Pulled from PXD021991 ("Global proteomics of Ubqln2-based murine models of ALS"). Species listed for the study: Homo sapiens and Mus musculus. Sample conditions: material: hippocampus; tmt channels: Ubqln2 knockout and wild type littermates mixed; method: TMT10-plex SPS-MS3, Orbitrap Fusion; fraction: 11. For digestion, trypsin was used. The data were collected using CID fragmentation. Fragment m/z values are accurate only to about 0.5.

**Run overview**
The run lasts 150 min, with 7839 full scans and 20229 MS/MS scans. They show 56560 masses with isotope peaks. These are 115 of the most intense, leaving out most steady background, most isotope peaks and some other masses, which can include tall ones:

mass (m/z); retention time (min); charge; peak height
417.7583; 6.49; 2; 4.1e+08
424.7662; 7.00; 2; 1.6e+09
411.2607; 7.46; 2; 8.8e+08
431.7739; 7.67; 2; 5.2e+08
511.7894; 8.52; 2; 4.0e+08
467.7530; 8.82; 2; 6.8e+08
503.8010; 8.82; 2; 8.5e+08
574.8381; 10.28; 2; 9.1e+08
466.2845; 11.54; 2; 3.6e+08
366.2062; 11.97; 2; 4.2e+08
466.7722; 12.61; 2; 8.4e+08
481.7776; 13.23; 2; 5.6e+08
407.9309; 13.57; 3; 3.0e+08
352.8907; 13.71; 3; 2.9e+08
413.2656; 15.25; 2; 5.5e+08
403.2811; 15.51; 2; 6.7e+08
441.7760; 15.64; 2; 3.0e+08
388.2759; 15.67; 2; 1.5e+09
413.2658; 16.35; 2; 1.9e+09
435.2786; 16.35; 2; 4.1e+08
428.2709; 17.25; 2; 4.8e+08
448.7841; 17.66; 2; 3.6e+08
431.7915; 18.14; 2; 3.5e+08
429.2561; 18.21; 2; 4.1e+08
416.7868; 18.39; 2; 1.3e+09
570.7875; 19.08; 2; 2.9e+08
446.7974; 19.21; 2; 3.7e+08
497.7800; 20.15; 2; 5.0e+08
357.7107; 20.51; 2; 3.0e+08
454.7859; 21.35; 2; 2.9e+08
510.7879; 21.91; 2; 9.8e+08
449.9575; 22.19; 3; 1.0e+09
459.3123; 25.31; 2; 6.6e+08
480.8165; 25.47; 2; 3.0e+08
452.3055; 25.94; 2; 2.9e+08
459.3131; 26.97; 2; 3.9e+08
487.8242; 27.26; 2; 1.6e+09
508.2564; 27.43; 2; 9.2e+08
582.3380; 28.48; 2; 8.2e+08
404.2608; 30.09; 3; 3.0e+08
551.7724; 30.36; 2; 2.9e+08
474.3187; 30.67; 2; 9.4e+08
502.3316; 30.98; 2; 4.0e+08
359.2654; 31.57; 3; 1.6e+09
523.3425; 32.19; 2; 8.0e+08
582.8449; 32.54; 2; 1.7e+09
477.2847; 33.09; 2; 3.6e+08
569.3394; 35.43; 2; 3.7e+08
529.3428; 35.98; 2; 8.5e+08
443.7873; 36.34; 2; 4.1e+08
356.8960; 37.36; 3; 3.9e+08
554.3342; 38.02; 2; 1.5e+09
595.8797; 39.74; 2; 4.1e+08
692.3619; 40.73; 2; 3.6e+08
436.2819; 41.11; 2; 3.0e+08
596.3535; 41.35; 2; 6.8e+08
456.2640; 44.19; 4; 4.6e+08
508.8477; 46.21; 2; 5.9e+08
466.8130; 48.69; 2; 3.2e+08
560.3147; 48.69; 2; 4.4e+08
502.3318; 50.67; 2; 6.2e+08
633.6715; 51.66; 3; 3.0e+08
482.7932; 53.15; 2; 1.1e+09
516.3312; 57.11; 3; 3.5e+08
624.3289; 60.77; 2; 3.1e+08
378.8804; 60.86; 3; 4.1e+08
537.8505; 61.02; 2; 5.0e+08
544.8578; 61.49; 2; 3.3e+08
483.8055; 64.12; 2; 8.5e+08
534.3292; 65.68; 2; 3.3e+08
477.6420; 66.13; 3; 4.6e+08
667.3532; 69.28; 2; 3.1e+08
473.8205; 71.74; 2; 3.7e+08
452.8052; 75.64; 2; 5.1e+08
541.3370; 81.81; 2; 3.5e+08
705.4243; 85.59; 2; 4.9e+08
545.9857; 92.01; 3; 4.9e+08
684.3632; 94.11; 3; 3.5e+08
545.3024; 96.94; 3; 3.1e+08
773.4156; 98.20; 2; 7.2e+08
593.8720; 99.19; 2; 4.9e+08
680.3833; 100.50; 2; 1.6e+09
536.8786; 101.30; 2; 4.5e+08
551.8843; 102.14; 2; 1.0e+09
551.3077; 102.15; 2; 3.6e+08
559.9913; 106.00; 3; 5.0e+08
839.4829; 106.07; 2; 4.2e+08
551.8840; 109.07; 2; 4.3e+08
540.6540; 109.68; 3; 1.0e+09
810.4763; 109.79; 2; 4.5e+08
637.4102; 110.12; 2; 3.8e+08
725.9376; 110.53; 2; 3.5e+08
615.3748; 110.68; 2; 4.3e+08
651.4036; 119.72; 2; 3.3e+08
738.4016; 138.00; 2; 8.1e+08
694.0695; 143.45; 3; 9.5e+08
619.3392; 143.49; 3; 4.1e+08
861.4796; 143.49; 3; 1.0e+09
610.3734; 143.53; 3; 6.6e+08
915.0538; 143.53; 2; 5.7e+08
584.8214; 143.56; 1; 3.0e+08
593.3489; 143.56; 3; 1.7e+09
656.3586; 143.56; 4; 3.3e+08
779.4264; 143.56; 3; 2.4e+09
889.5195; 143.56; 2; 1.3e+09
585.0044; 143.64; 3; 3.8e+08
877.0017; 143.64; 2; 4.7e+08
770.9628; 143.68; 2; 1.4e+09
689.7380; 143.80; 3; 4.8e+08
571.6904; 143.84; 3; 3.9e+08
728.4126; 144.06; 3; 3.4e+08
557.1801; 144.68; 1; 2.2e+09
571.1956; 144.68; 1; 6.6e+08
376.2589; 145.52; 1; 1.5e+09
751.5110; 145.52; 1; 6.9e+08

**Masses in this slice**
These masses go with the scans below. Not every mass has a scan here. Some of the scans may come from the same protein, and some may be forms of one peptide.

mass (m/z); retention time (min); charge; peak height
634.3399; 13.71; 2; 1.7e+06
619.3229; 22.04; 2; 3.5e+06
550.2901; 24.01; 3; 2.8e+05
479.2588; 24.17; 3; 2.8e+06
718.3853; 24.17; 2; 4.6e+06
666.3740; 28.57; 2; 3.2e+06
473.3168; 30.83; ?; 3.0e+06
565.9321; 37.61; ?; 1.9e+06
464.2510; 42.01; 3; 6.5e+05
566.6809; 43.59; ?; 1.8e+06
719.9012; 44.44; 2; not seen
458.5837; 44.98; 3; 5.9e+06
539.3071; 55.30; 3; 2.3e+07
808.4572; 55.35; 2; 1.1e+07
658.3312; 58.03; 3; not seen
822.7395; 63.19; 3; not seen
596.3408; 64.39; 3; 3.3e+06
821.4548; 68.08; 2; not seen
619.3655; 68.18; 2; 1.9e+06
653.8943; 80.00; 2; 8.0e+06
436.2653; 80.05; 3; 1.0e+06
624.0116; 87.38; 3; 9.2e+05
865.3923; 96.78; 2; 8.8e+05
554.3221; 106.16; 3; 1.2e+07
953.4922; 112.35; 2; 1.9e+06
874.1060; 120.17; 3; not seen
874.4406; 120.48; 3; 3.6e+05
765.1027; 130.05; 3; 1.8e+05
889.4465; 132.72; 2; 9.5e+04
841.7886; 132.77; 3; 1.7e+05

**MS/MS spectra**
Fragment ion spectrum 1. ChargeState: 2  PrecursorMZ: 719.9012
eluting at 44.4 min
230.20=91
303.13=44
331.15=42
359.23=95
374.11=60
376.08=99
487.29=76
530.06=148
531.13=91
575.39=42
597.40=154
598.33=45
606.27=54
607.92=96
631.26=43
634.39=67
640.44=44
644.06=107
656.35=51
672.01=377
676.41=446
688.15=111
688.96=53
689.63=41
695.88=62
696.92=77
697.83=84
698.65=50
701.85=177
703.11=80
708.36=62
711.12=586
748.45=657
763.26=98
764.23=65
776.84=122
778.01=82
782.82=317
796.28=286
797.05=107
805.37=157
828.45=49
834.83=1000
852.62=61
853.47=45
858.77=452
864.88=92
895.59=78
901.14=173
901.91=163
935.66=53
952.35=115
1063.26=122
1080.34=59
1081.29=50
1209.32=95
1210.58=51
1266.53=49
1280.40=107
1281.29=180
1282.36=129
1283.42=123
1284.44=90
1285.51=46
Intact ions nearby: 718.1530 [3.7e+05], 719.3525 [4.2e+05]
Peptide matches:
  [TMT6plex]-EQFETAQK[TMT6plex] (99%)
From: Disks large homolog 5 (Dlg5, E9Q9R9)
Ion assignments: 376.08 is y_1 +K[TMT6plex]; 575.39 is y_3 +AQ; 676.41 is y_4 +T; 805.37 is y_5 +E; 952.35 is y_6 +F; 1080.34 is y_7 +Q; 634.39 is b_3 +[TMT6plex]-EQF; 763.26 is b_4 +E; 1063.26 is b_7 +TAQ; 331.15 is a_1; 606.27 is a_3; 359.23 is b_1 or y_1-17; 711.12 is parent-18^2+; 1081.29 is y_7 isotope

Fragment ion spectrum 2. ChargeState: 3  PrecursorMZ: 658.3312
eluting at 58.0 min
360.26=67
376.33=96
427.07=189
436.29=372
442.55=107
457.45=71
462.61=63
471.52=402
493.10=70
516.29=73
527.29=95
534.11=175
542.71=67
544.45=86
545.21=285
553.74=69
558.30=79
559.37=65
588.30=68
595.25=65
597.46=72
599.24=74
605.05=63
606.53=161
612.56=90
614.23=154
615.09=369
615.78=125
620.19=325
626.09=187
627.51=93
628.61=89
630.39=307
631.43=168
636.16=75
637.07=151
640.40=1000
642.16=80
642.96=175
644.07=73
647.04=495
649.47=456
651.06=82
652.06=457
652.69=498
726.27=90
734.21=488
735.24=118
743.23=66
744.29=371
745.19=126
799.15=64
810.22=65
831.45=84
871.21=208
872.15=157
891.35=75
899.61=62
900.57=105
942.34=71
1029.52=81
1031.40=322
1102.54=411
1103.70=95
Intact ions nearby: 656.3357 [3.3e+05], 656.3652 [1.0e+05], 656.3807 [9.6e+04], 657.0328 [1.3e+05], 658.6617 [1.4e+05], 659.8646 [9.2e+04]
Peptide matches:
  [TMT6plex]-QLSADSAEAHSLNMNR (99%)
From: Serine/threonine-protein kinase SIK3 (Sik3, Q6P4S6)
Ion assignments: 534.11 is y_4; 647.04 is y_5 +L; 734.21 is y_6 +S; 871.21 is y_7 +H; 436.29 is y_7^2+; 942.34 is y_8 +A; 471.52 is y_8^2+; 615.09 is y_11^2+ +SAE; 558.30 is b_3 +[TMT6plex]-QLS; 744.29 is b_5 +AD; 831.45 is b_6 +S; 1031.40 is b_8 +AE; 1102.54 is b_9 +A; 620.19 is b_10^2+ +H; 527.29 is y_9-18^2+; 726.27 is b_5-18; 542.71 is b_9-18^2+; 735.24 is y_6 isotope; 745.19 is b_5 isotope; 1103.70 is b_9 isotope

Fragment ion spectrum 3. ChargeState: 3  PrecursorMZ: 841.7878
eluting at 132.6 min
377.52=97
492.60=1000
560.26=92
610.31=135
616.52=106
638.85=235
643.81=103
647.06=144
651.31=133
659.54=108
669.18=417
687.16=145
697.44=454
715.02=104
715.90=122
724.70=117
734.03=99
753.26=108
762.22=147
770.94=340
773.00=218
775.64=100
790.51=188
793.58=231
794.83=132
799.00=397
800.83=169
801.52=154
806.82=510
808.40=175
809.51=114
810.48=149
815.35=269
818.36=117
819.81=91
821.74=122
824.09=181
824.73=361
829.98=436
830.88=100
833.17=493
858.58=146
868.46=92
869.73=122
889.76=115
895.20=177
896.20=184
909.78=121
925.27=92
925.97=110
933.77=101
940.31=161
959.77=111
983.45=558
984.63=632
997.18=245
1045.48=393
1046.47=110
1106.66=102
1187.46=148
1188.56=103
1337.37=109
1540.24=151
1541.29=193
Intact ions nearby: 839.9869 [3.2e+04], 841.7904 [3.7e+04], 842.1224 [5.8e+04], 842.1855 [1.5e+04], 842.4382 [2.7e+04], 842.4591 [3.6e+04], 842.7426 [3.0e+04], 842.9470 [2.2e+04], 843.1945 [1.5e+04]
Peptide matches:
  [TMT6plex]-GSPSSYSPSTGVGFPPTQALK[TMT6plex] (90%)
From: Serine/threonine-protein kinase SIK3 (Sik3, Q6P4S6)
Ion assignments: 560.26 is y_3 +ALK[TMT6plex]; 983.45 is y_7; 492.60 is y_7^2+; 1187.46 is y_9 +GF; 643.81 is y_10^2+ +V; 815.35 is y_14^2+; 858.58 is y_15^2+ +S; 940.31 is y_16^2+ +Y; 808.40 is b_6; 895.20 is b_7 +S; 669.18 is b_12^2+; 697.44 is b_13^2+ +G; 770.94 is b_14^2+ +F; 819.81 is b_15^2+ +P; 610.31 is b_11-18^2+; 810.48 is b_15-18^2+; 809.51 is b_6 isotope; 1188.56 is y_9 isotope

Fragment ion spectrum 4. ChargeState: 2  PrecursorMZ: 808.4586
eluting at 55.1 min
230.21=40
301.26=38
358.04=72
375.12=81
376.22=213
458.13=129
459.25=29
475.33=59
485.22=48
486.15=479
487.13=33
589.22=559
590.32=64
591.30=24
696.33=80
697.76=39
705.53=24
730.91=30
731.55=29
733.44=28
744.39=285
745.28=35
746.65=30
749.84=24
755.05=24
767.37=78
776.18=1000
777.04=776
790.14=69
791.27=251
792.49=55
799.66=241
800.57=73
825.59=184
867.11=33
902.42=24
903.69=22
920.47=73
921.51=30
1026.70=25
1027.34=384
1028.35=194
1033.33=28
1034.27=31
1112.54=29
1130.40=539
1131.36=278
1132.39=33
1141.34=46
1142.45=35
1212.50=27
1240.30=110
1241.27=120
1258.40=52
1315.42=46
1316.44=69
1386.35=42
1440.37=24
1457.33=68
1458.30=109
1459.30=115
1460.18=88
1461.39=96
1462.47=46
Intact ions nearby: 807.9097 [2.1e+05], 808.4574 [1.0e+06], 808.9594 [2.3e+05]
Peptide matches:
  [TMT6plex]-AGQPLESDNVK[TMT6plex] (99%)
From: TBC1 domain family member 24 (Tbc1d24, Q3UUG6)
Ion assignments: 376.22 is y_1 +K[TMT6plex]; 475.33 is y_2 +V; 589.22 is y_3 +N; 791.27 is y_5 +SD; 920.47 is y_6 +E; 1033.33 is y_7 +L; 1130.40 is y_8 +P; 1258.40 is y_9 +Q; 1315.42 is y_10 +G; 301.26 is b_1 +[TMT6plex]-A; 486.15 is b_3 +GQ; 696.33 is b_5 +PL; 825.59 is b_6 +E; 1027.34 is b_8 +SD; 1141.34 is b_9 +N; 1240.30 is b_10 +V; 902.42 is y_6-18; 1112.54 is y_8-18; 1212.50 is a_10; 458.13 is a_3 or y_2-17; 799.66 is parent-18^2+; 487.13 is b_3 isotope; 590.32 is y_3 isotope; 921.51 is y_6 isotope; 1028.35 is b_8 isotope; 1131.36 is y_8 isotope; 1142.45 is b_9 isotope

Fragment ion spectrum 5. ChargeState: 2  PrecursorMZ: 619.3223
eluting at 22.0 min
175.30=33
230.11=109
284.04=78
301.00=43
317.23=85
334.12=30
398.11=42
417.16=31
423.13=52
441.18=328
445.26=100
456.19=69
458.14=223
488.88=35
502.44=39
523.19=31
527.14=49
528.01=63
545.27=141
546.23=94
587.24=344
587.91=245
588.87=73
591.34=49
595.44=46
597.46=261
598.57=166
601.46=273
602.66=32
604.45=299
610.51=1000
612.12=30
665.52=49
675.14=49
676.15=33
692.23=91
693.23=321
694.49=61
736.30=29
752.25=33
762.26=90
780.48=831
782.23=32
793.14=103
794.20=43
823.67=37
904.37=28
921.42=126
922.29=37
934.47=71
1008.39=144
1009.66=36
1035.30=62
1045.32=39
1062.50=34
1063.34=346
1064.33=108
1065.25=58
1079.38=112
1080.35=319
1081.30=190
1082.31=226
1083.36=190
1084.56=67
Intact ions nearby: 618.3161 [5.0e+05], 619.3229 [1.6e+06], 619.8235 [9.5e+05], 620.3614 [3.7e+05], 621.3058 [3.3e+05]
Peptide matches:
  [TMT6plex]-SQTFSPGER (99%)
From: Protein WWC2 (Wwc2, Q6NXJ0)
Ion assignments: 458.14 is y_4; 545.27 is y_5 +S; 692.23 is y_6 +F; 793.14 is y_7 +T; 921.42 is y_8 +Q; 317.23 is b_1 +[TMT6plex]-S; 445.26 is b_2 +Q; 693.23 is b_4 +TF; 780.48 is b_5 +S; 934.47 is b_7 +PG; 1063.34 is b_8 +E; 441.18 is y_4-17; 527.14 is y_5-18; 904.37 is y_8-17; 762.26 is b_5-18; 1045.32 is b_8-18; 417.16 is a_2; 610.51 is parent-18^2+; 794.20 is y_7 isotope; 922.29 is y_8 isotope; 1064.33 is b_8 isotope

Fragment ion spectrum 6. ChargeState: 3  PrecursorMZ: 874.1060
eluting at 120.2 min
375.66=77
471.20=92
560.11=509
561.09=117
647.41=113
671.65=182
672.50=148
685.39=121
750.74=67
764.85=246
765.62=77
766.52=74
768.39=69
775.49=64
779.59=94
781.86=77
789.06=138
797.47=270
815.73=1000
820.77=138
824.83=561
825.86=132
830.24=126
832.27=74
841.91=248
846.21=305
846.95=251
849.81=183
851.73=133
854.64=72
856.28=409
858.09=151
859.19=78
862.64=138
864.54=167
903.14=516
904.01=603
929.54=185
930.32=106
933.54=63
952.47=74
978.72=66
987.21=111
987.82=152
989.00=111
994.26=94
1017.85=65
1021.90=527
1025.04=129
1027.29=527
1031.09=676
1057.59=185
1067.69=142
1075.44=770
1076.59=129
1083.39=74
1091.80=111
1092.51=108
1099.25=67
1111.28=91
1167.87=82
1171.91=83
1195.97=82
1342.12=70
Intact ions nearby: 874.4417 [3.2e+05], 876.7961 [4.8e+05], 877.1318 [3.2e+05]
Peptide matches:
  [TMT6plex]-HGESQC[Carbamidomethyl]VPAFWYNPASPSK[TMT6plex] (99%)
From: VPS10 domain-containing receptor SorCS3 (Sorcs3, Q8VI51)
Ion assignments: 560.11 is y_3 +PSK[TMT6plex]; 647.41 is y_4 +S; 815.73 is y_6 +PA; 929.54 is y_7 +N; 1092.51 is y_8 +Y; 1099.25 is y_17^2+; 768.39 is b_5; 1027.29 is b_7 +C[Carbamidomethyl]V; 671.65 is b_10^2+ +PAF; 764.85 is b_11^2+ +W; 846.21 is b_12^2+ +Y; 903.14 is b_13^2+ +N; 987.82 is b_15^2+ +PA; 1031.09 is b_16^2+ +S; 1075.44 is y_8-17; 1021.90 is b_16-18^2+; 797.47 is y_12^2+ or y_6-18; 561.09 is y_3 isotope; 1076.59 is y_8-17 isotope

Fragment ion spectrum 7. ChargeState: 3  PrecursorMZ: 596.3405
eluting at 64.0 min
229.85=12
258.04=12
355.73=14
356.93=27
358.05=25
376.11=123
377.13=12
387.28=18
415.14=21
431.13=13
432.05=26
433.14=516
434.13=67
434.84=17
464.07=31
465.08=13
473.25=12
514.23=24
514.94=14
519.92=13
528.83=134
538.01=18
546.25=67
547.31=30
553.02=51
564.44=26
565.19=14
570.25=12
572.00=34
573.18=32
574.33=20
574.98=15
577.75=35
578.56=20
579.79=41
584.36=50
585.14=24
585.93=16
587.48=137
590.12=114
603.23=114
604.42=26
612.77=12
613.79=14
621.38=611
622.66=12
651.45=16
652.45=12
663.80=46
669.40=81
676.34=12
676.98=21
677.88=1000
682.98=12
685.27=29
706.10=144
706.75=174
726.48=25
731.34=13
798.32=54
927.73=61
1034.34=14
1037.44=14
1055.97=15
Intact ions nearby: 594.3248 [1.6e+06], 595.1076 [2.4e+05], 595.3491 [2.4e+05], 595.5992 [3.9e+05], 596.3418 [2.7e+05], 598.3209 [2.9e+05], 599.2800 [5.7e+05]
Peptide matches:
  [TMT6plex]-QQQALEEQGLGK[TMT6plex] (99%)
From: Calmodulin-regulated spectrin-associated protein 1 (Camsap1, A2AHC3)
Ion assignments: 376.11 is y_1 +K[TMT6plex]; 433.14 is y_2 +G; 546.25 is y_3 +L; 603.23 is y_4 +G; 587.48 is y_9^2+; 685.27 is b_4; 798.32 is b_5 +L; 464.07 is b_6^2+ +E; 528.83 is b_7^2+ +E; 621.38 is b_9^2+ +QG; 677.88 is b_10^2+ +L; 415.14 is y_2-18; 706.10 is b_11^2+ or y_11-18^2+; 590.12 is parent-18^3+; 377.13 is y_1 isotope; 434.13 is y_2 isotope; 547.31 is y_3 isotope; 604.42 is y_4 isotope

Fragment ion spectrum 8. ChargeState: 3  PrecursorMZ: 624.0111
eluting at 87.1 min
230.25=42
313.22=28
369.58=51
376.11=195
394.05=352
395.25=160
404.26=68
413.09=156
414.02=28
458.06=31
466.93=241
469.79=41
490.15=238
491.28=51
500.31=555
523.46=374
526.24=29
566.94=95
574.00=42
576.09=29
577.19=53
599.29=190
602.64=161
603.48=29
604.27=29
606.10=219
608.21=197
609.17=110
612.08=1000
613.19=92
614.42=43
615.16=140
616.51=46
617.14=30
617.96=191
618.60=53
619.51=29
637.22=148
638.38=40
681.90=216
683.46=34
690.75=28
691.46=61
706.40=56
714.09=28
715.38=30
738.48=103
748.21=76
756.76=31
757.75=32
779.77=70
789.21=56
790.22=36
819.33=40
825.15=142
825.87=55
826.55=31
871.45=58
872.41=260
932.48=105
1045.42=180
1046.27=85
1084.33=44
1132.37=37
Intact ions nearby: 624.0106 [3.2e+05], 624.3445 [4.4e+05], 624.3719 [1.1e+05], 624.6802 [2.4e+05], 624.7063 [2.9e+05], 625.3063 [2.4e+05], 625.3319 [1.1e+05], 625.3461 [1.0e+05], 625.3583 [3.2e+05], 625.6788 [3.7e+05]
Peptide matches:
  [TMT6plex]-QSC[Carbamidomethyl]TILISTM[Oxidation]NK[TMT6plex] (99%)
From: Dynactin subunit 1 (Dctn1, O08788)
Ion assignments: 376.11 is y_1 +K[TMT6plex]; 490.15 is y_2 +N; 637.22 is y_3 +M[Oxidation]; 369.58 is y_4^2+ +T; 825.15 is y_5 +S; 413.09 is y_5^2+; 469.79 is y_6^2+ +I; 526.24 is y_7^2+ +L; 756.76 is y_11^2+; 819.33 is b_5; 932.48 is b_6 +L; 466.93 is b_6^2+; 1045.42 is b_7 +I; 523.46 is b_7^2+; 1132.37 is b_8 +S; 566.94 is b_8^2+; 690.75 is b_10^2+ +TM[Oxidation]; 608.21 is b_9-18^2+; 681.90 is b_10-18^2+; 577.19 is a_3; 617.96 is parent-18^3+; 491.28 is y_2 isotope; 638.38 is y_3 isotope; 1046.27 is b_7 isotope

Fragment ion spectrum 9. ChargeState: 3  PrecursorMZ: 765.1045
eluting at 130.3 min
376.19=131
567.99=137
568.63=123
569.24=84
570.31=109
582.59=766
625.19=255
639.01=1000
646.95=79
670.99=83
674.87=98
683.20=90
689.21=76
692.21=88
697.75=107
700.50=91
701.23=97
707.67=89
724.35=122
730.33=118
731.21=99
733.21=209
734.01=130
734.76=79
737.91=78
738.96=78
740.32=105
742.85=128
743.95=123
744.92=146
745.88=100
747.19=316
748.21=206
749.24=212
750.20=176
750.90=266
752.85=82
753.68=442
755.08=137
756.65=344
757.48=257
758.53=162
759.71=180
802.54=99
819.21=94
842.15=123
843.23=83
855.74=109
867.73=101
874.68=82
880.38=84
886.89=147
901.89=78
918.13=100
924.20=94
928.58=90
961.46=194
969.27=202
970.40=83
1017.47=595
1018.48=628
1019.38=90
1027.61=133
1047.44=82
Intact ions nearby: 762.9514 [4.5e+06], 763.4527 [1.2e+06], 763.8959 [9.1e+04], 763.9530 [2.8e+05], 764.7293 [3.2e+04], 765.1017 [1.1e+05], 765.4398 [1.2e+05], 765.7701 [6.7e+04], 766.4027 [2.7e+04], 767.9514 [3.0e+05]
Peptide matches:
  [TMT6plex]-DILQQAAGHLPTETVNK[TMT6plex] (75%)
From: Putative pre-mRNA-splicing factor ATP-dependent RNA helicase DHX32 (Dhx32, Q8BZS9), if the peptide is right
Ion assignments: 376.19 is y_1 +K[TMT6plex]; 819.21 is y_5; 1017.47 is y_7 +PT; 582.59 is b_9^2+; 639.01 is b_10^2+ +L; 737.91 is b_12^2+ +PT; 802.54 is b_13^2+ +E; 689.21 is y_11-18^2+

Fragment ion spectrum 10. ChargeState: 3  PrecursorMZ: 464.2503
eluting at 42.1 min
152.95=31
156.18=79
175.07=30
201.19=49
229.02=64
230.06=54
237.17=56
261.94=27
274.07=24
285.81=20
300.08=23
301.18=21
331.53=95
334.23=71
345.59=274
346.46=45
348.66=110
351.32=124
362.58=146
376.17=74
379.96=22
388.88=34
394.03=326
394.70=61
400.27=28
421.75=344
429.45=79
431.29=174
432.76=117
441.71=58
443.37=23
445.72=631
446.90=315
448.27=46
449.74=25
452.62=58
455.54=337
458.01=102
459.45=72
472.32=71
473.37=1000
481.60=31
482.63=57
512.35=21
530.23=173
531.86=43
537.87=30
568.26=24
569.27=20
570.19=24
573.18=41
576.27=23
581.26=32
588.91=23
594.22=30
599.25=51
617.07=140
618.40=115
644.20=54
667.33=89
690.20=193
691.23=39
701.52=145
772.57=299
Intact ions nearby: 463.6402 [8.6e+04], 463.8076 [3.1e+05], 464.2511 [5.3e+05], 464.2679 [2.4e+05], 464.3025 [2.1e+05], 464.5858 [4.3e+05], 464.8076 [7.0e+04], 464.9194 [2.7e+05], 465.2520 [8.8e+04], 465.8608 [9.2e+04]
Peptide matches:
  [TMT6plex]-YHC[Carbamidomethyl]PMPK[TMT6plex] (90%)
From: Double-stranded RNA-binding protein Staufen homolog 2 (Stau2, Q8CJ67)
Ion assignments: 376.17 is y_1 +K[TMT6plex]; 473.37 is y_2 +P; 701.52 is y_4 +PM; 351.32 is y_4^2+; 431.29 is y_5^2+ +C[Carbamidomethyl]; 530.23 is b_2 +[TMT6plex]-YH; 690.20 is b_3 +C[Carbamidomethyl]; 345.59 is b_3^2+; 394.03 is b_4^2+ +P; 691.23 is b_3 isotope

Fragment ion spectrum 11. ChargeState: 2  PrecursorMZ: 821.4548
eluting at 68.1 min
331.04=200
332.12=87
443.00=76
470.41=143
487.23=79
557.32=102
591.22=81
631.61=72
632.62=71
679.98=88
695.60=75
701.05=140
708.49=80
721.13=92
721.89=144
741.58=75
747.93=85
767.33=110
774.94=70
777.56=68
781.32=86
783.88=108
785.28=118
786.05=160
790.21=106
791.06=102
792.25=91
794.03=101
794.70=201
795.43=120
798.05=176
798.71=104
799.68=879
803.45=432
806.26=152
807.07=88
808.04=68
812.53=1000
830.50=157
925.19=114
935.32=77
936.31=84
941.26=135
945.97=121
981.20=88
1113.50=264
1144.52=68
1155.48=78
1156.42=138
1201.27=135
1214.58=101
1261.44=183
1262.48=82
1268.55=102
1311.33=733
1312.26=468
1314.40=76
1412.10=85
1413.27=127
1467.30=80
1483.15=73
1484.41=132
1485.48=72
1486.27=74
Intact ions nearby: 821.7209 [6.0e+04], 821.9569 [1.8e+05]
Peptide matches:
  [TMT6plex]-TPTPSVETLPQSR (99%)
From: Calmodulin-regulated spectrin-associated protein 1 (Camsap1, A2AHC3)
Ion assignments: 487.23 is y_4; 701.05 is y_6 +TL; 830.50 is y_7 +E; 1113.50 is y_10 +PSV; 557.32 is y_10^2+; 1214.58 is y_11 +T; 1311.33 is y_12 +P; 331.04 is b_1 +[TMT6plex]-T; 941.26 is b_7; 1155.48 is b_9 +TL; 812.53 is parent-18^2+; 1312.26 is y_12 isotope

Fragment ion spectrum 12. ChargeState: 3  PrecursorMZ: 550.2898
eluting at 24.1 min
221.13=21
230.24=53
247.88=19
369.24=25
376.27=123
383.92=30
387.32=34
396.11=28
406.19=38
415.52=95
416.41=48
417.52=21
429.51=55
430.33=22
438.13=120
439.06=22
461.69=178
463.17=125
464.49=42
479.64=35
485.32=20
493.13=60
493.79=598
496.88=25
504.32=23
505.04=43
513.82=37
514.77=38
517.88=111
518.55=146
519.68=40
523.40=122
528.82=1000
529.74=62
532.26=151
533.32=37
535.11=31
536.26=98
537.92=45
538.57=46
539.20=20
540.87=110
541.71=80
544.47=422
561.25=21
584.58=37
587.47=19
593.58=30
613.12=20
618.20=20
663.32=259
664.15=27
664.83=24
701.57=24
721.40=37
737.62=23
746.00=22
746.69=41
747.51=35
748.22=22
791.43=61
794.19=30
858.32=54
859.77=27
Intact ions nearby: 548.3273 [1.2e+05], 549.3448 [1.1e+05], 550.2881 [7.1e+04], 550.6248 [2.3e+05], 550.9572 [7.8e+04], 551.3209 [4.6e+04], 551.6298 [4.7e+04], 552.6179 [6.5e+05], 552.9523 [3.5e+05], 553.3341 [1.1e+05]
Peptide matches:
  [TMT6plex]-SPM[Oxidation]C[Carbamidomethyl]HQLSSK[TMT6plex] (99%)
From: Diacylglycerol kinase zeta (Dgkz, Q80UP3)
Ion assignments: 376.27 is y_1 +K[TMT6plex]; 463.17 is y_2 +S; 663.32 is y_4 +LS; 791.43 is y_5 +Q; 561.25 is b_3 +[TMT6plex]-SPM[Oxidation]; 721.40 is b_4 +C[Carbamidomethyl]; 858.32 is b_5 +H; 493.79 is b_6^2+ +Q; 532.26 is y_3-18; 536.26 is y_7-17^2+ or y_7-18^2+; 544.47 is parent-18^3+; 664.15 is y_4 isotope

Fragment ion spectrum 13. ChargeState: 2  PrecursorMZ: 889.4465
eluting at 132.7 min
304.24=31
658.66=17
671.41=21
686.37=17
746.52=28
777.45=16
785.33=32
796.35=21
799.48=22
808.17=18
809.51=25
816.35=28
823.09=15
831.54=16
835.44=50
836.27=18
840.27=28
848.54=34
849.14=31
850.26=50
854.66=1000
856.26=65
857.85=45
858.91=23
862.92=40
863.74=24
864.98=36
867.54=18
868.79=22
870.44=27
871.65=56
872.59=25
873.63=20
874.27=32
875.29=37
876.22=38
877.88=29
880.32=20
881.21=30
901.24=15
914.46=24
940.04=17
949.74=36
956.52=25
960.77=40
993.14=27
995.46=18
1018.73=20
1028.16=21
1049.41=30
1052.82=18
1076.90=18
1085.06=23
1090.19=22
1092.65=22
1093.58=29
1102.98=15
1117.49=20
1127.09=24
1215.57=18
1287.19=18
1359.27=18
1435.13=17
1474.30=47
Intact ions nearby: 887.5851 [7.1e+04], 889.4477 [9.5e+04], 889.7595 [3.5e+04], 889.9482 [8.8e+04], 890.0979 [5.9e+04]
Peptide matches:
  [TMT6plex]-VEEVVSLMNEDER (90%)
From: Inhibitor of nuclear factor kappa-B kinase subunit beta (Ikbkb, O88351)
Ion assignments: 304.24 is y_2 +ER; 785.33 is b_5; 854.66 is b_6-18; 880.32 is parent-18^2+

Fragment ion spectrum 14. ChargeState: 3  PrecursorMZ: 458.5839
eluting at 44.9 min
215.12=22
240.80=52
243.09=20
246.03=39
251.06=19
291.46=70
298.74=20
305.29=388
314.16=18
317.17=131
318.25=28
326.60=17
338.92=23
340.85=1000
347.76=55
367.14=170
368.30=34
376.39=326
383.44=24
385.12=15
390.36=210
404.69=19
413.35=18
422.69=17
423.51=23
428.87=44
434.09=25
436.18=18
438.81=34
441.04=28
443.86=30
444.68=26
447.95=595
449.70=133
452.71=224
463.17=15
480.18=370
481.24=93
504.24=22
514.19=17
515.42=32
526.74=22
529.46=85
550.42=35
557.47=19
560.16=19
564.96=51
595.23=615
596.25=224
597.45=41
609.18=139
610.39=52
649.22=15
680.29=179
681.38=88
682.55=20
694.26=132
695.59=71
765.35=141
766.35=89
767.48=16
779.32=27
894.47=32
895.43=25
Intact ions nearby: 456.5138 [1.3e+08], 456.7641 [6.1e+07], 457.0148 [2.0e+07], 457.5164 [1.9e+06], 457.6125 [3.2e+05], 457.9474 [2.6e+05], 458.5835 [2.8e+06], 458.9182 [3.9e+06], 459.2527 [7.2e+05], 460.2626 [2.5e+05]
Peptide matches:
  [TMT6plex]-HLQ[Deamidated]AVDYAAR (65%)
From: Synaptic vesicle glycoprotein 2A (Sv2a, Q9JIS5), if the peptide is right
Ion assignments: 246.03 is y_2 +AR; 317.17 is y_3 +A; 480.18 is y_4 +Y; 595.23 is y_5 +D; 694.26 is y_6 +V; 347.76 is y_6^2+; 765.35 is y_7 +A; 504.24 is y_9^2+ +LQ[Deamidated]; 367.14 is b_1 +[TMT6plex]-H; 609.18 is b_3 +LQ[Deamidated]; 305.29 is b_3^2+; 680.29 is b_4 +A; 340.85 is b_4^2+; 779.32 is b_5 +V; 390.36 is b_5^2+; 529.46 is b_7^2+ +DY; 564.96 is b_8^2+ +A; 447.95 is b_6^2+ or y_8^2+; 452.71 is parent-18^3+; 368.30 is b_1 isotope; 481.24 is y_4 isotope; 596.25 is y_5 isotope; 681.38 is b_4 isotope; 766.35 is y_7 isotope

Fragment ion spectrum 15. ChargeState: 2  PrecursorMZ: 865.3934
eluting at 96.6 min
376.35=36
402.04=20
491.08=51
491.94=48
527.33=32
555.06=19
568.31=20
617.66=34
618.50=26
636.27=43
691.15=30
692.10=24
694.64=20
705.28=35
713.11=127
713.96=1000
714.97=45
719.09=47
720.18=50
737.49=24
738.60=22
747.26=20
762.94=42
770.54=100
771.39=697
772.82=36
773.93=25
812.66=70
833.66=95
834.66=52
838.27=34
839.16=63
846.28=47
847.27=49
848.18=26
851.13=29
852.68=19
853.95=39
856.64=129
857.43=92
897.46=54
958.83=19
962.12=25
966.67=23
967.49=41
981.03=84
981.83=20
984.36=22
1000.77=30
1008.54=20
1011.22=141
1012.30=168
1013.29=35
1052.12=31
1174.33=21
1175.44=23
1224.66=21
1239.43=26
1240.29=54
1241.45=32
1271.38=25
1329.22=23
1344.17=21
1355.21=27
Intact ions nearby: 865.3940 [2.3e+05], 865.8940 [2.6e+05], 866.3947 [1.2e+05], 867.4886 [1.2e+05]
Peptide matches:
  [Acetyl]-M[Oxidation]DPPGYNC[Carbamidomethyl]FVDK[TMT6plex] (99%)
From: TBC1 domain family member 24 (Tbc1d24, Q3UUG6)
Ion assignments: 491.08 is y_2 +DK[TMT6plex]; 897.46 is y_5 +C[Carbamidomethyl]FV; 1011.22 is y_6 +N; 1174.33 is y_7 +Y; 713.11 is y_10^2+ +PPG; 770.54 is y_11^2+ +D; 402.04 is b_3 +[Acetyl]-M[Oxidation]DP; 719.09 is b_6 +PGY; 1239.43 is b_10; 720.18 is y_4-17; 691.15 is a_6

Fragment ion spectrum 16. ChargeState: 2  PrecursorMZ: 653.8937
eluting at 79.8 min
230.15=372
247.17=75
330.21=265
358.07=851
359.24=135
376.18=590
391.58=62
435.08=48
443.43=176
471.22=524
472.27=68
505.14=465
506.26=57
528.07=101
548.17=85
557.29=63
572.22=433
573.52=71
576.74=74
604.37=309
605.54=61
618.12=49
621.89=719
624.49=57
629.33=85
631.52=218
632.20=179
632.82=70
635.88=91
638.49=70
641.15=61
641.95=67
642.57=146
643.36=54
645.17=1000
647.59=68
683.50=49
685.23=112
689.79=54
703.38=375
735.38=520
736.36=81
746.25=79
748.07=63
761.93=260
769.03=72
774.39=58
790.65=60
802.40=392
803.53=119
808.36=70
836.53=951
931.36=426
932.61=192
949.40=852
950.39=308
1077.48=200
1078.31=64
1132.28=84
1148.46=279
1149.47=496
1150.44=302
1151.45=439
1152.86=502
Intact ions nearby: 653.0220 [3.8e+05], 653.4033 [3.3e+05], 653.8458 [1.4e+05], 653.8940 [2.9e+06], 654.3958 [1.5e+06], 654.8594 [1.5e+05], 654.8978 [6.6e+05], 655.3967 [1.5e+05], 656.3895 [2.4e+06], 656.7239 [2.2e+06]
Peptide matches:
  [TMT6plex]-QLTMVEK[TMT6plex] (99%)
From: Rab proteins geranylgeranyltransferase component A 1 (Chm, Q9QXG2)
Ion assignments: 376.18 is y_1 +K[TMT6plex]; 505.14 is y_2 +E; 604.37 is y_3 +V; 735.38 is y_4 +M; 836.53 is y_5 +T; 949.40 is y_6 +L; 358.07 is b_1 +[TMT6plex]-Q; 471.22 is b_2 +L; 572.22 is b_3 +T; 703.38 is b_4 +M; 802.40 is b_5 +V; 931.36 is b_6 +E; 685.23 is b_4-18; 330.21 is a_1; 443.43 is a_2; 774.39 is a_5; 645.17 is parent-18^2+; 359.24 is b_1 isotope; 472.27 is b_2 isotope; 506.26 is y_2 isotope; 605.54 is y_3 isotope; 736.36 is y_4 isotope; 803.53 is b_5 isotope; 950.39 is y_6 isotope

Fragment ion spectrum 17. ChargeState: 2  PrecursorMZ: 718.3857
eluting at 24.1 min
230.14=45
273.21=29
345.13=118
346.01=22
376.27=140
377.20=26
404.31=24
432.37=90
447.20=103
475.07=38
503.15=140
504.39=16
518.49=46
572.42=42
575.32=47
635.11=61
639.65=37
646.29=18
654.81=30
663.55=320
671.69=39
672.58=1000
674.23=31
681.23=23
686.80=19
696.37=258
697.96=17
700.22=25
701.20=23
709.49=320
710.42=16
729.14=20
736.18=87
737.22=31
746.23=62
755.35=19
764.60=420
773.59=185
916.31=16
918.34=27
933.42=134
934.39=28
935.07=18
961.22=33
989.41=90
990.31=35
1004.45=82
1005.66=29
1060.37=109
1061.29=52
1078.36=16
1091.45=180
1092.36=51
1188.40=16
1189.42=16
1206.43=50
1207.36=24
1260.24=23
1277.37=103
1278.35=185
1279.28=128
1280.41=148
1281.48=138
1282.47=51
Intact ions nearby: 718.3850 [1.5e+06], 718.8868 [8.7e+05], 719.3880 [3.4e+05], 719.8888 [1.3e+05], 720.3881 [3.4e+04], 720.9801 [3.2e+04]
Peptide matches:
  [TMT6plex]-DSAC[Carbamidomethyl]TPGAAK[TMT6plex] (99%)
From: Potassium/sodium hyperpolarization-activated cyclic nucleotide-gated channel 2 (Hcn2, O88703)
Ion assignments: 376.27 is y_1 +K[TMT6plex]; 447.20 is y_2 +A; 518.49 is y_3 +A; 575.32 is y_4 +G; 672.58 is y_5 +P; 773.59 is y_6 +T; 933.42 is y_7 +C[Carbamidomethyl]; 1004.45 is y_8 +A; 1091.45 is y_9 +S; 345.13 is b_1 +[TMT6plex]-D; 432.37 is b_2 +S; 503.15 is b_3 +A; 663.55 is b_4 +C[Carbamidomethyl]; 764.60 is b_5 +T; 918.34 is b_7 +PG; 989.41 is b_8 +A; 1060.37 is b_9 +A; 746.23 is b_5-18; 404.31 is a_2; 475.07 is a_3; 635.11 is a_4; 709.49 is parent-18^2+; 377.20 is y_1 isotope; 934.39 is y_7 isotope; 990.31 is b_8 isotope; 1061.29 is b_9 isotope; 1092.36 is y_9 isotope

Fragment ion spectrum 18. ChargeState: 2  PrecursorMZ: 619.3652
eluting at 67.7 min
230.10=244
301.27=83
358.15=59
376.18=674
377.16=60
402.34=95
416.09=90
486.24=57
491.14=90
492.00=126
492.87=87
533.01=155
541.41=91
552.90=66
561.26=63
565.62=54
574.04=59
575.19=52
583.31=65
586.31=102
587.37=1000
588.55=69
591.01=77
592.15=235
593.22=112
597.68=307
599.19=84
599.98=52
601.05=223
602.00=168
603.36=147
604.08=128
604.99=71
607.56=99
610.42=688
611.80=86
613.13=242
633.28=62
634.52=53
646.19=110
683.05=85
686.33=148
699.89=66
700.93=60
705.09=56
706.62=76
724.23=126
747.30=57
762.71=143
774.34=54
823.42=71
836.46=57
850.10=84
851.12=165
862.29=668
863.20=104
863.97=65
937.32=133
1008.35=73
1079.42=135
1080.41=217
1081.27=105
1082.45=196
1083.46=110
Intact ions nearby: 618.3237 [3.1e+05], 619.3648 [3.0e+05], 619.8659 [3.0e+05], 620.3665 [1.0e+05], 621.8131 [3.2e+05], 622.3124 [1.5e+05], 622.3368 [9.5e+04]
Peptide matches:
  [TMT6plex]-ATMLTDK[TMT6plex] (99%)
From: Ral GTPase-activating protein subunit alpha-1 (Ralgapa1, Q6GYP7)
Ion assignments: 376.18 is y_1 +K[TMT6plex]; 491.14 is y_2 +D; 592.15 is y_3 +T; 937.32 is y_6 +TML; 533.01 is b_3 +[TMT6plex]-ATM; 646.19 is b_4 +L; 747.30 is b_5 +T; 862.29 is b_6 +D; 358.15 is y_1-18; 610.42 is parent-18^2+; 377.16 is y_1 isotope; 593.22 is y_3 isotope; 863.20 is b_6 isotope

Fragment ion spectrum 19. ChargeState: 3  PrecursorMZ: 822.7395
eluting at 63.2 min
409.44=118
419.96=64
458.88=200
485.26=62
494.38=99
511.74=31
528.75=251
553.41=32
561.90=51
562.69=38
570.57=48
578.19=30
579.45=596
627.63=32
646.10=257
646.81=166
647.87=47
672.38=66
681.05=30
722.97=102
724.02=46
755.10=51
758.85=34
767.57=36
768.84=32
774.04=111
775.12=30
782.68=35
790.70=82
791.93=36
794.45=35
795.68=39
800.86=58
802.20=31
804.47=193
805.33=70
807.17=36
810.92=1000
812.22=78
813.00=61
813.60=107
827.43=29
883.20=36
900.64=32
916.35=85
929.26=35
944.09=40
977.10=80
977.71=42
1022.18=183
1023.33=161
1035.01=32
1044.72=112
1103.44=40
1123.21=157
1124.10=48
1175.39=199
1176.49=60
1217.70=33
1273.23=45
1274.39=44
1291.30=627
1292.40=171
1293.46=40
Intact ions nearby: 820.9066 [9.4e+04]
Peptide matches:
  [TMT6plex]-VTTTNAVASTPATPTC[Carbamidomethyl]EDASSR (60%)
From: DDB1- and CUL4-associated factor 5 (Dcaf5, Q80T85), if the peptide is right
Ion assignments: 419.96 is y_4; 1022.18 is y_9; 1123.21 is y_10 +T; 1291.30 is y_12 +PA; 916.35 is b_7; 1175.39 is b_10 +AST; 722.97 is b_13^2+ +PAT; 646.10 is y_12^2+ or y_6-18; 1124.10 is y_10 isotope; 1176.49 is b_10 isotope; 1292.40 is y_12 isotope

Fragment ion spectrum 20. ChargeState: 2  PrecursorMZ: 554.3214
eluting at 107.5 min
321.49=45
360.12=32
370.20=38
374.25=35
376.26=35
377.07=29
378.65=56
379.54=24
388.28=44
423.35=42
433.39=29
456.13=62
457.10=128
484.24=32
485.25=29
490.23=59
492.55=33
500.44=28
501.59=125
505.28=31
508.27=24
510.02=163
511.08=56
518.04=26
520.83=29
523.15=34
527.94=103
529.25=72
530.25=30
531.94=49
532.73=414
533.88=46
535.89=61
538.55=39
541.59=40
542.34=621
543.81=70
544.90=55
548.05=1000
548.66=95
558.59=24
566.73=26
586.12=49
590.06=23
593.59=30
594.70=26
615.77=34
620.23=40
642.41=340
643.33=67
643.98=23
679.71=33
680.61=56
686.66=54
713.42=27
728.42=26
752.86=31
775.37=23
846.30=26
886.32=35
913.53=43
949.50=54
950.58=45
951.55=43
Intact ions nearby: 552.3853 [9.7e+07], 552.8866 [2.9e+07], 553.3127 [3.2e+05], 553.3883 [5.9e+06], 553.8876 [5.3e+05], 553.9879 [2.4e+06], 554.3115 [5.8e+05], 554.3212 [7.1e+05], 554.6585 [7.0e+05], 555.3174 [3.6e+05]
Peptide matches: no reliable match

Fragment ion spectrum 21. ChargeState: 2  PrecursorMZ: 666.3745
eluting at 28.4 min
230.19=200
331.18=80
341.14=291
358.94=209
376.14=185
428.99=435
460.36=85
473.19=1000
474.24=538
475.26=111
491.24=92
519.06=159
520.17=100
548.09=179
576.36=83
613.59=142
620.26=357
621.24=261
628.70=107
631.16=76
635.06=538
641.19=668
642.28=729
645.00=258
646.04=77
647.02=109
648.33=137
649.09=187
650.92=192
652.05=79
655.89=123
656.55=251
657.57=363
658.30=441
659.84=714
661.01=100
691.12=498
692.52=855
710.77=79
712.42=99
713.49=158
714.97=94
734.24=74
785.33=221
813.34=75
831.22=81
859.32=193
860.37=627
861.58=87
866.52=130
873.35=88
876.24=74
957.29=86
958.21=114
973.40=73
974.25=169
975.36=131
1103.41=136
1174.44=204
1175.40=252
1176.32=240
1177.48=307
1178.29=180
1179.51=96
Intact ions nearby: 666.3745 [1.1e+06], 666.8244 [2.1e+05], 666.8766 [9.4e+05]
Peptide matches:
  [TMT6plex]-EC[Carbamidomethyl]TAPAPK[TMT6plex] (98%)
From: Netrin receptor UNC5C (Unc5c, O08747)
Ion assignments: 376.14 is y_1 +K[TMT6plex]; 473.19 is y_2 +P; 641.19 is y_4 +PA; 712.42 is y_5 +A; 813.34 is y_6 +T; 973.40 is y_7 +C[Carbamidomethyl]; 358.94 is b_1 +[TMT6plex]-E; 519.06 is b_2 +C[Carbamidomethyl]; 620.26 is b_3 +T; 691.12 is b_4 +A; 859.32 is b_6 +PA; 331.18 is a_1; 491.24 is a_2; 657.57 is parent-18^2+; 658.30 is parent-17^2+

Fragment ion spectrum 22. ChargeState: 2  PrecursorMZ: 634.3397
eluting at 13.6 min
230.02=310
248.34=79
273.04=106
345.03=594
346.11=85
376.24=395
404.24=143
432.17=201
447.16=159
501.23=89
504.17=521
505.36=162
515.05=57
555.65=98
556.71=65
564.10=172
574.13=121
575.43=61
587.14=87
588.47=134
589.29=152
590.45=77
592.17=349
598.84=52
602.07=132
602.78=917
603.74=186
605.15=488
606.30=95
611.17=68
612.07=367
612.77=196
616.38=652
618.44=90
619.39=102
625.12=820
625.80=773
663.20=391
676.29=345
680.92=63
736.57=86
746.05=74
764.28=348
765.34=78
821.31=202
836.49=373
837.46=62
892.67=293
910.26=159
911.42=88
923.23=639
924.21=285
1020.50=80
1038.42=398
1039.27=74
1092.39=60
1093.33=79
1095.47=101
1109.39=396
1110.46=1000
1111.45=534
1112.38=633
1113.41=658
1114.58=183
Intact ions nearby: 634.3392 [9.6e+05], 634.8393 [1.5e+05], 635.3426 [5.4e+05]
Peptide matches:
  [TMT6plex]-DSC[Carbamidomethyl]ATGAK[TMT6plex] (99%)
From: Cyclin-dependent kinase 5 activator 2 (Cdk5r2, O35926)
Ion assignments: 376.24 is y_1 +K[TMT6plex]; 447.16 is y_2 +A; 504.17 is y_3 +G; 605.15 is y_4 +T; 676.29 is y_5 +A; 836.49 is y_6 +C[Carbamidomethyl]; 923.23 is y_7 +S; 345.03 is b_1 +[TMT6plex]-D; 432.17 is b_2 +S; 592.17 is b_3 +C[Carbamidomethyl]; 663.20 is b_4 +A; 764.28 is b_5 +T; 821.31 is b_6 +G; 574.13 is b_3-18; 404.24 is a_2; 564.10 is a_3; 625.12 is parent-18^2+; 505.36 is y_3 isotope; 606.30 is y_4 isotope; 765.34 is b_5 isotope; 837.46 is y_6 isotope; 924.21 is y_7 isotope

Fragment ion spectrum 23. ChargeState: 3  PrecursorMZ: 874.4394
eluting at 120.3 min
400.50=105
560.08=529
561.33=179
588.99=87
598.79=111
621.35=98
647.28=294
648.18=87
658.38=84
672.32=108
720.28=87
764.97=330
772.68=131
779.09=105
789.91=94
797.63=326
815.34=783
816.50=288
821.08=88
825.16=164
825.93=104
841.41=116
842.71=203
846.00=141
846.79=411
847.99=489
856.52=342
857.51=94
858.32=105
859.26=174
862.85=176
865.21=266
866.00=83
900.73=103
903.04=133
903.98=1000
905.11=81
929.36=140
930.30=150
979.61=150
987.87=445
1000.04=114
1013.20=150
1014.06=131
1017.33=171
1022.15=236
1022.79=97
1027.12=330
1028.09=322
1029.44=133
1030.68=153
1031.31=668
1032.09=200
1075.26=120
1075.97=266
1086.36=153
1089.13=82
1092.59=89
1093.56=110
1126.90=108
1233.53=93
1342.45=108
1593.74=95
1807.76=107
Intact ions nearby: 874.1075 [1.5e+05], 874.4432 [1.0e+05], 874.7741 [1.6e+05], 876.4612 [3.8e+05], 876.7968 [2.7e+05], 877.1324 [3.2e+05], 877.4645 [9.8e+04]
Peptide matches:
  [TMT6plex]-HGESQC[Carbamidomethyl]VPAFWYNPASPSK[TMT6plex] selected as M+1 (50%)
  [TMT6plex]-HGESQ[Deamidated]C[Carbamidomethyl]VPAFWYNPASPSK[TMT6plex] (15%)
  [TMT6plex]-HGESQC[Carbamidomethyl]VPAFWYN[Deamidated]PASPSK[TMT6plex] (10%)
A deamidated peptide is hard to tell from a heavier isotope of the unmodified one.
From: VPS10 domain-containing receptor SorCS3 (Sorcs3, Q8VI51)
Ion assignments for the leading candidate: 560.08 is y_3 +PSK[TMT6plex]; 647.28 is y_4 +S; 815.34 is y_6 +PA; 929.36 is y_7 +N; 1092.59 is y_8 +Y; 1593.74 is y_12; 797.63 is y_12^2+; 846.79 is y_13^2+ +V; 1027.12 is b_7; 1342.45 is b_10 +PAF; 764.97 is b_11^2+ +W; 987.87 is b_15^2+; 1031.31 is b_16^2+ +S; 648.18 is y_4 isotope; 816.50 is y_6 isotope

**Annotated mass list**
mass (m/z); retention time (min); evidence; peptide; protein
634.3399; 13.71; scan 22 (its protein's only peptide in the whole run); [TMT6plex]-DSC[Carbamidomethyl]ATGAK[TMT6plex]; Cdk5r2 (rests on one peptide)
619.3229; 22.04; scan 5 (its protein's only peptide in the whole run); [TMT6plex]-SQTFSPGER; Wwc2 (rests on one peptide)
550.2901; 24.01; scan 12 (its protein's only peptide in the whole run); [TMT6plex]-SPM[Oxidation]C[Carbamidomethyl]HQLSSK[TMT6plex]; Dgkz (rests on one peptide)
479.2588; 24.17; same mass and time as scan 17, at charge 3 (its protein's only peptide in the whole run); [TMT6plex]-DSAC[Carbamidomethyl]TPGAAK[TMT6plex]; Hcn2 (rests on one peptide)
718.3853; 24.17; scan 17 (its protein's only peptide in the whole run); [TMT6plex]-DSAC[Carbamidomethyl]TPGAAK[TMT6plex]; Hcn2 (rests on one peptide)
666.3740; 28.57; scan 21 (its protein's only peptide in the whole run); [TMT6plex]-EC[Carbamidomethyl]TAPAPK[TMT6plex]; Unc5c (rests on one peptide)
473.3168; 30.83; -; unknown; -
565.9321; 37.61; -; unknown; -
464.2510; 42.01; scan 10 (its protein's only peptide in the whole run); [TMT6plex]-YHC[Carbamidomethyl]PMPK[TMT6plex]; Stau2 (rests on one peptide)
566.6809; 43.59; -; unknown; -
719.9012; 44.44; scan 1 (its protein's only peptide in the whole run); [TMT6plex]-EQFETAQK[TMT6plex]; Dlg5 (rests on one peptide)
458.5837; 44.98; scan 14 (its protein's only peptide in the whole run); [TMT6plex]-HLQ[Deamidated]AVDYAAR (uncertain); Sv2a, if the peptide is right (rests on one peptide)
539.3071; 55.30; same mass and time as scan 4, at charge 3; [TMT6plex]-AGQPLESDNVK[TMT6plex]; Tbc1d24
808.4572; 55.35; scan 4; [TMT6plex]-AGQPLESDNVK[TMT6plex]; Tbc1d24
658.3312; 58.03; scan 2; [TMT6plex]-QLSADSAEAHSLNMNR; Sik3
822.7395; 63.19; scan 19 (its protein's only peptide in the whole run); [TMT6plex]-VTTTNAVASTPATPTC[Carbamidomethyl]EDASSR (uncertain); Dcaf5, if the peptide is right (rests on one peptide)
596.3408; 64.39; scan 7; [TMT6plex]-QQQALEEQGLGK[TMT6plex]; Camsap1
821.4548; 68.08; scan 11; [TMT6plex]-TPTPSVETLPQSR; Camsap1
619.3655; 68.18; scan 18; [TMT6plex]-ATMLTDK[TMT6plex]; Ralgapa1
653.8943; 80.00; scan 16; [TMT6plex]-QLTMVEK[TMT6plex]; Chm
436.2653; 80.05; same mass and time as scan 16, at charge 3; [TMT6plex]-QLTMVEK[TMT6plex]; Chm
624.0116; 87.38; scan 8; [TMT6plex]-QSC[Carbamidomethyl]TILISTM[Oxidation]NK[TMT6plex]; Dctn1
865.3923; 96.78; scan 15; [Acetyl]-M[Oxidation]DPPGYNC[Carbamidomethyl]FVDK[TMT6plex]; Tbc1d24
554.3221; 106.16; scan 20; unknown; -
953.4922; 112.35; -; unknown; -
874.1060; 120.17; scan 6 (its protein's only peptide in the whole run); [TMT6plex]-HGESQC[Carbamidomethyl]VPAFWYNPASPSK[TMT6plex]; Sorcs3 (rests on one peptide)
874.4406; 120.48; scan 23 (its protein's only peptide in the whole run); [TMT6plex]-HGESQC[Carbamidomethyl]VPAFWYNPASPSK[TMT6plex] selected as M+1 (uncertain); Sorcs3 (rests on one peptide)
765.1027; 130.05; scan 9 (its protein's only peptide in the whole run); [TMT6plex]-DILQQAAGHLPTETVNK[TMT6plex] (uncertain); Dhx32, if the peptide is right (rests on one peptide)
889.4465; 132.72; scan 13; [TMT6plex]-VEEVVSLMNEDER; Ikbkb
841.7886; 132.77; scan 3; [TMT6plex]-GSPSSYSPSTGVGFPPTQALK[TMT6plex]; Sik3

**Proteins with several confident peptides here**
- Scans 2 and 3: 2 peptides of Serine/threonine-protein kinase SIK3 (Sik3, Q6P4S6). These scans cover residues 912-927 and 949-969 of its 1369 residues.
- Scans 4 and 15: 2 peptides of TBC1 domain family member 24 (Tbc1d24, Q3UUG6). These scans cover residues 1-12 and 256-266 of its 561 residues.
- Scans 7 and 11: 2 peptides of Calmodulin-regulated spectrin-associated protein 1 (Camsap1, A2AHC3). These scans cover residues 1111-1123 and 1330-1341 of its 1581 residues.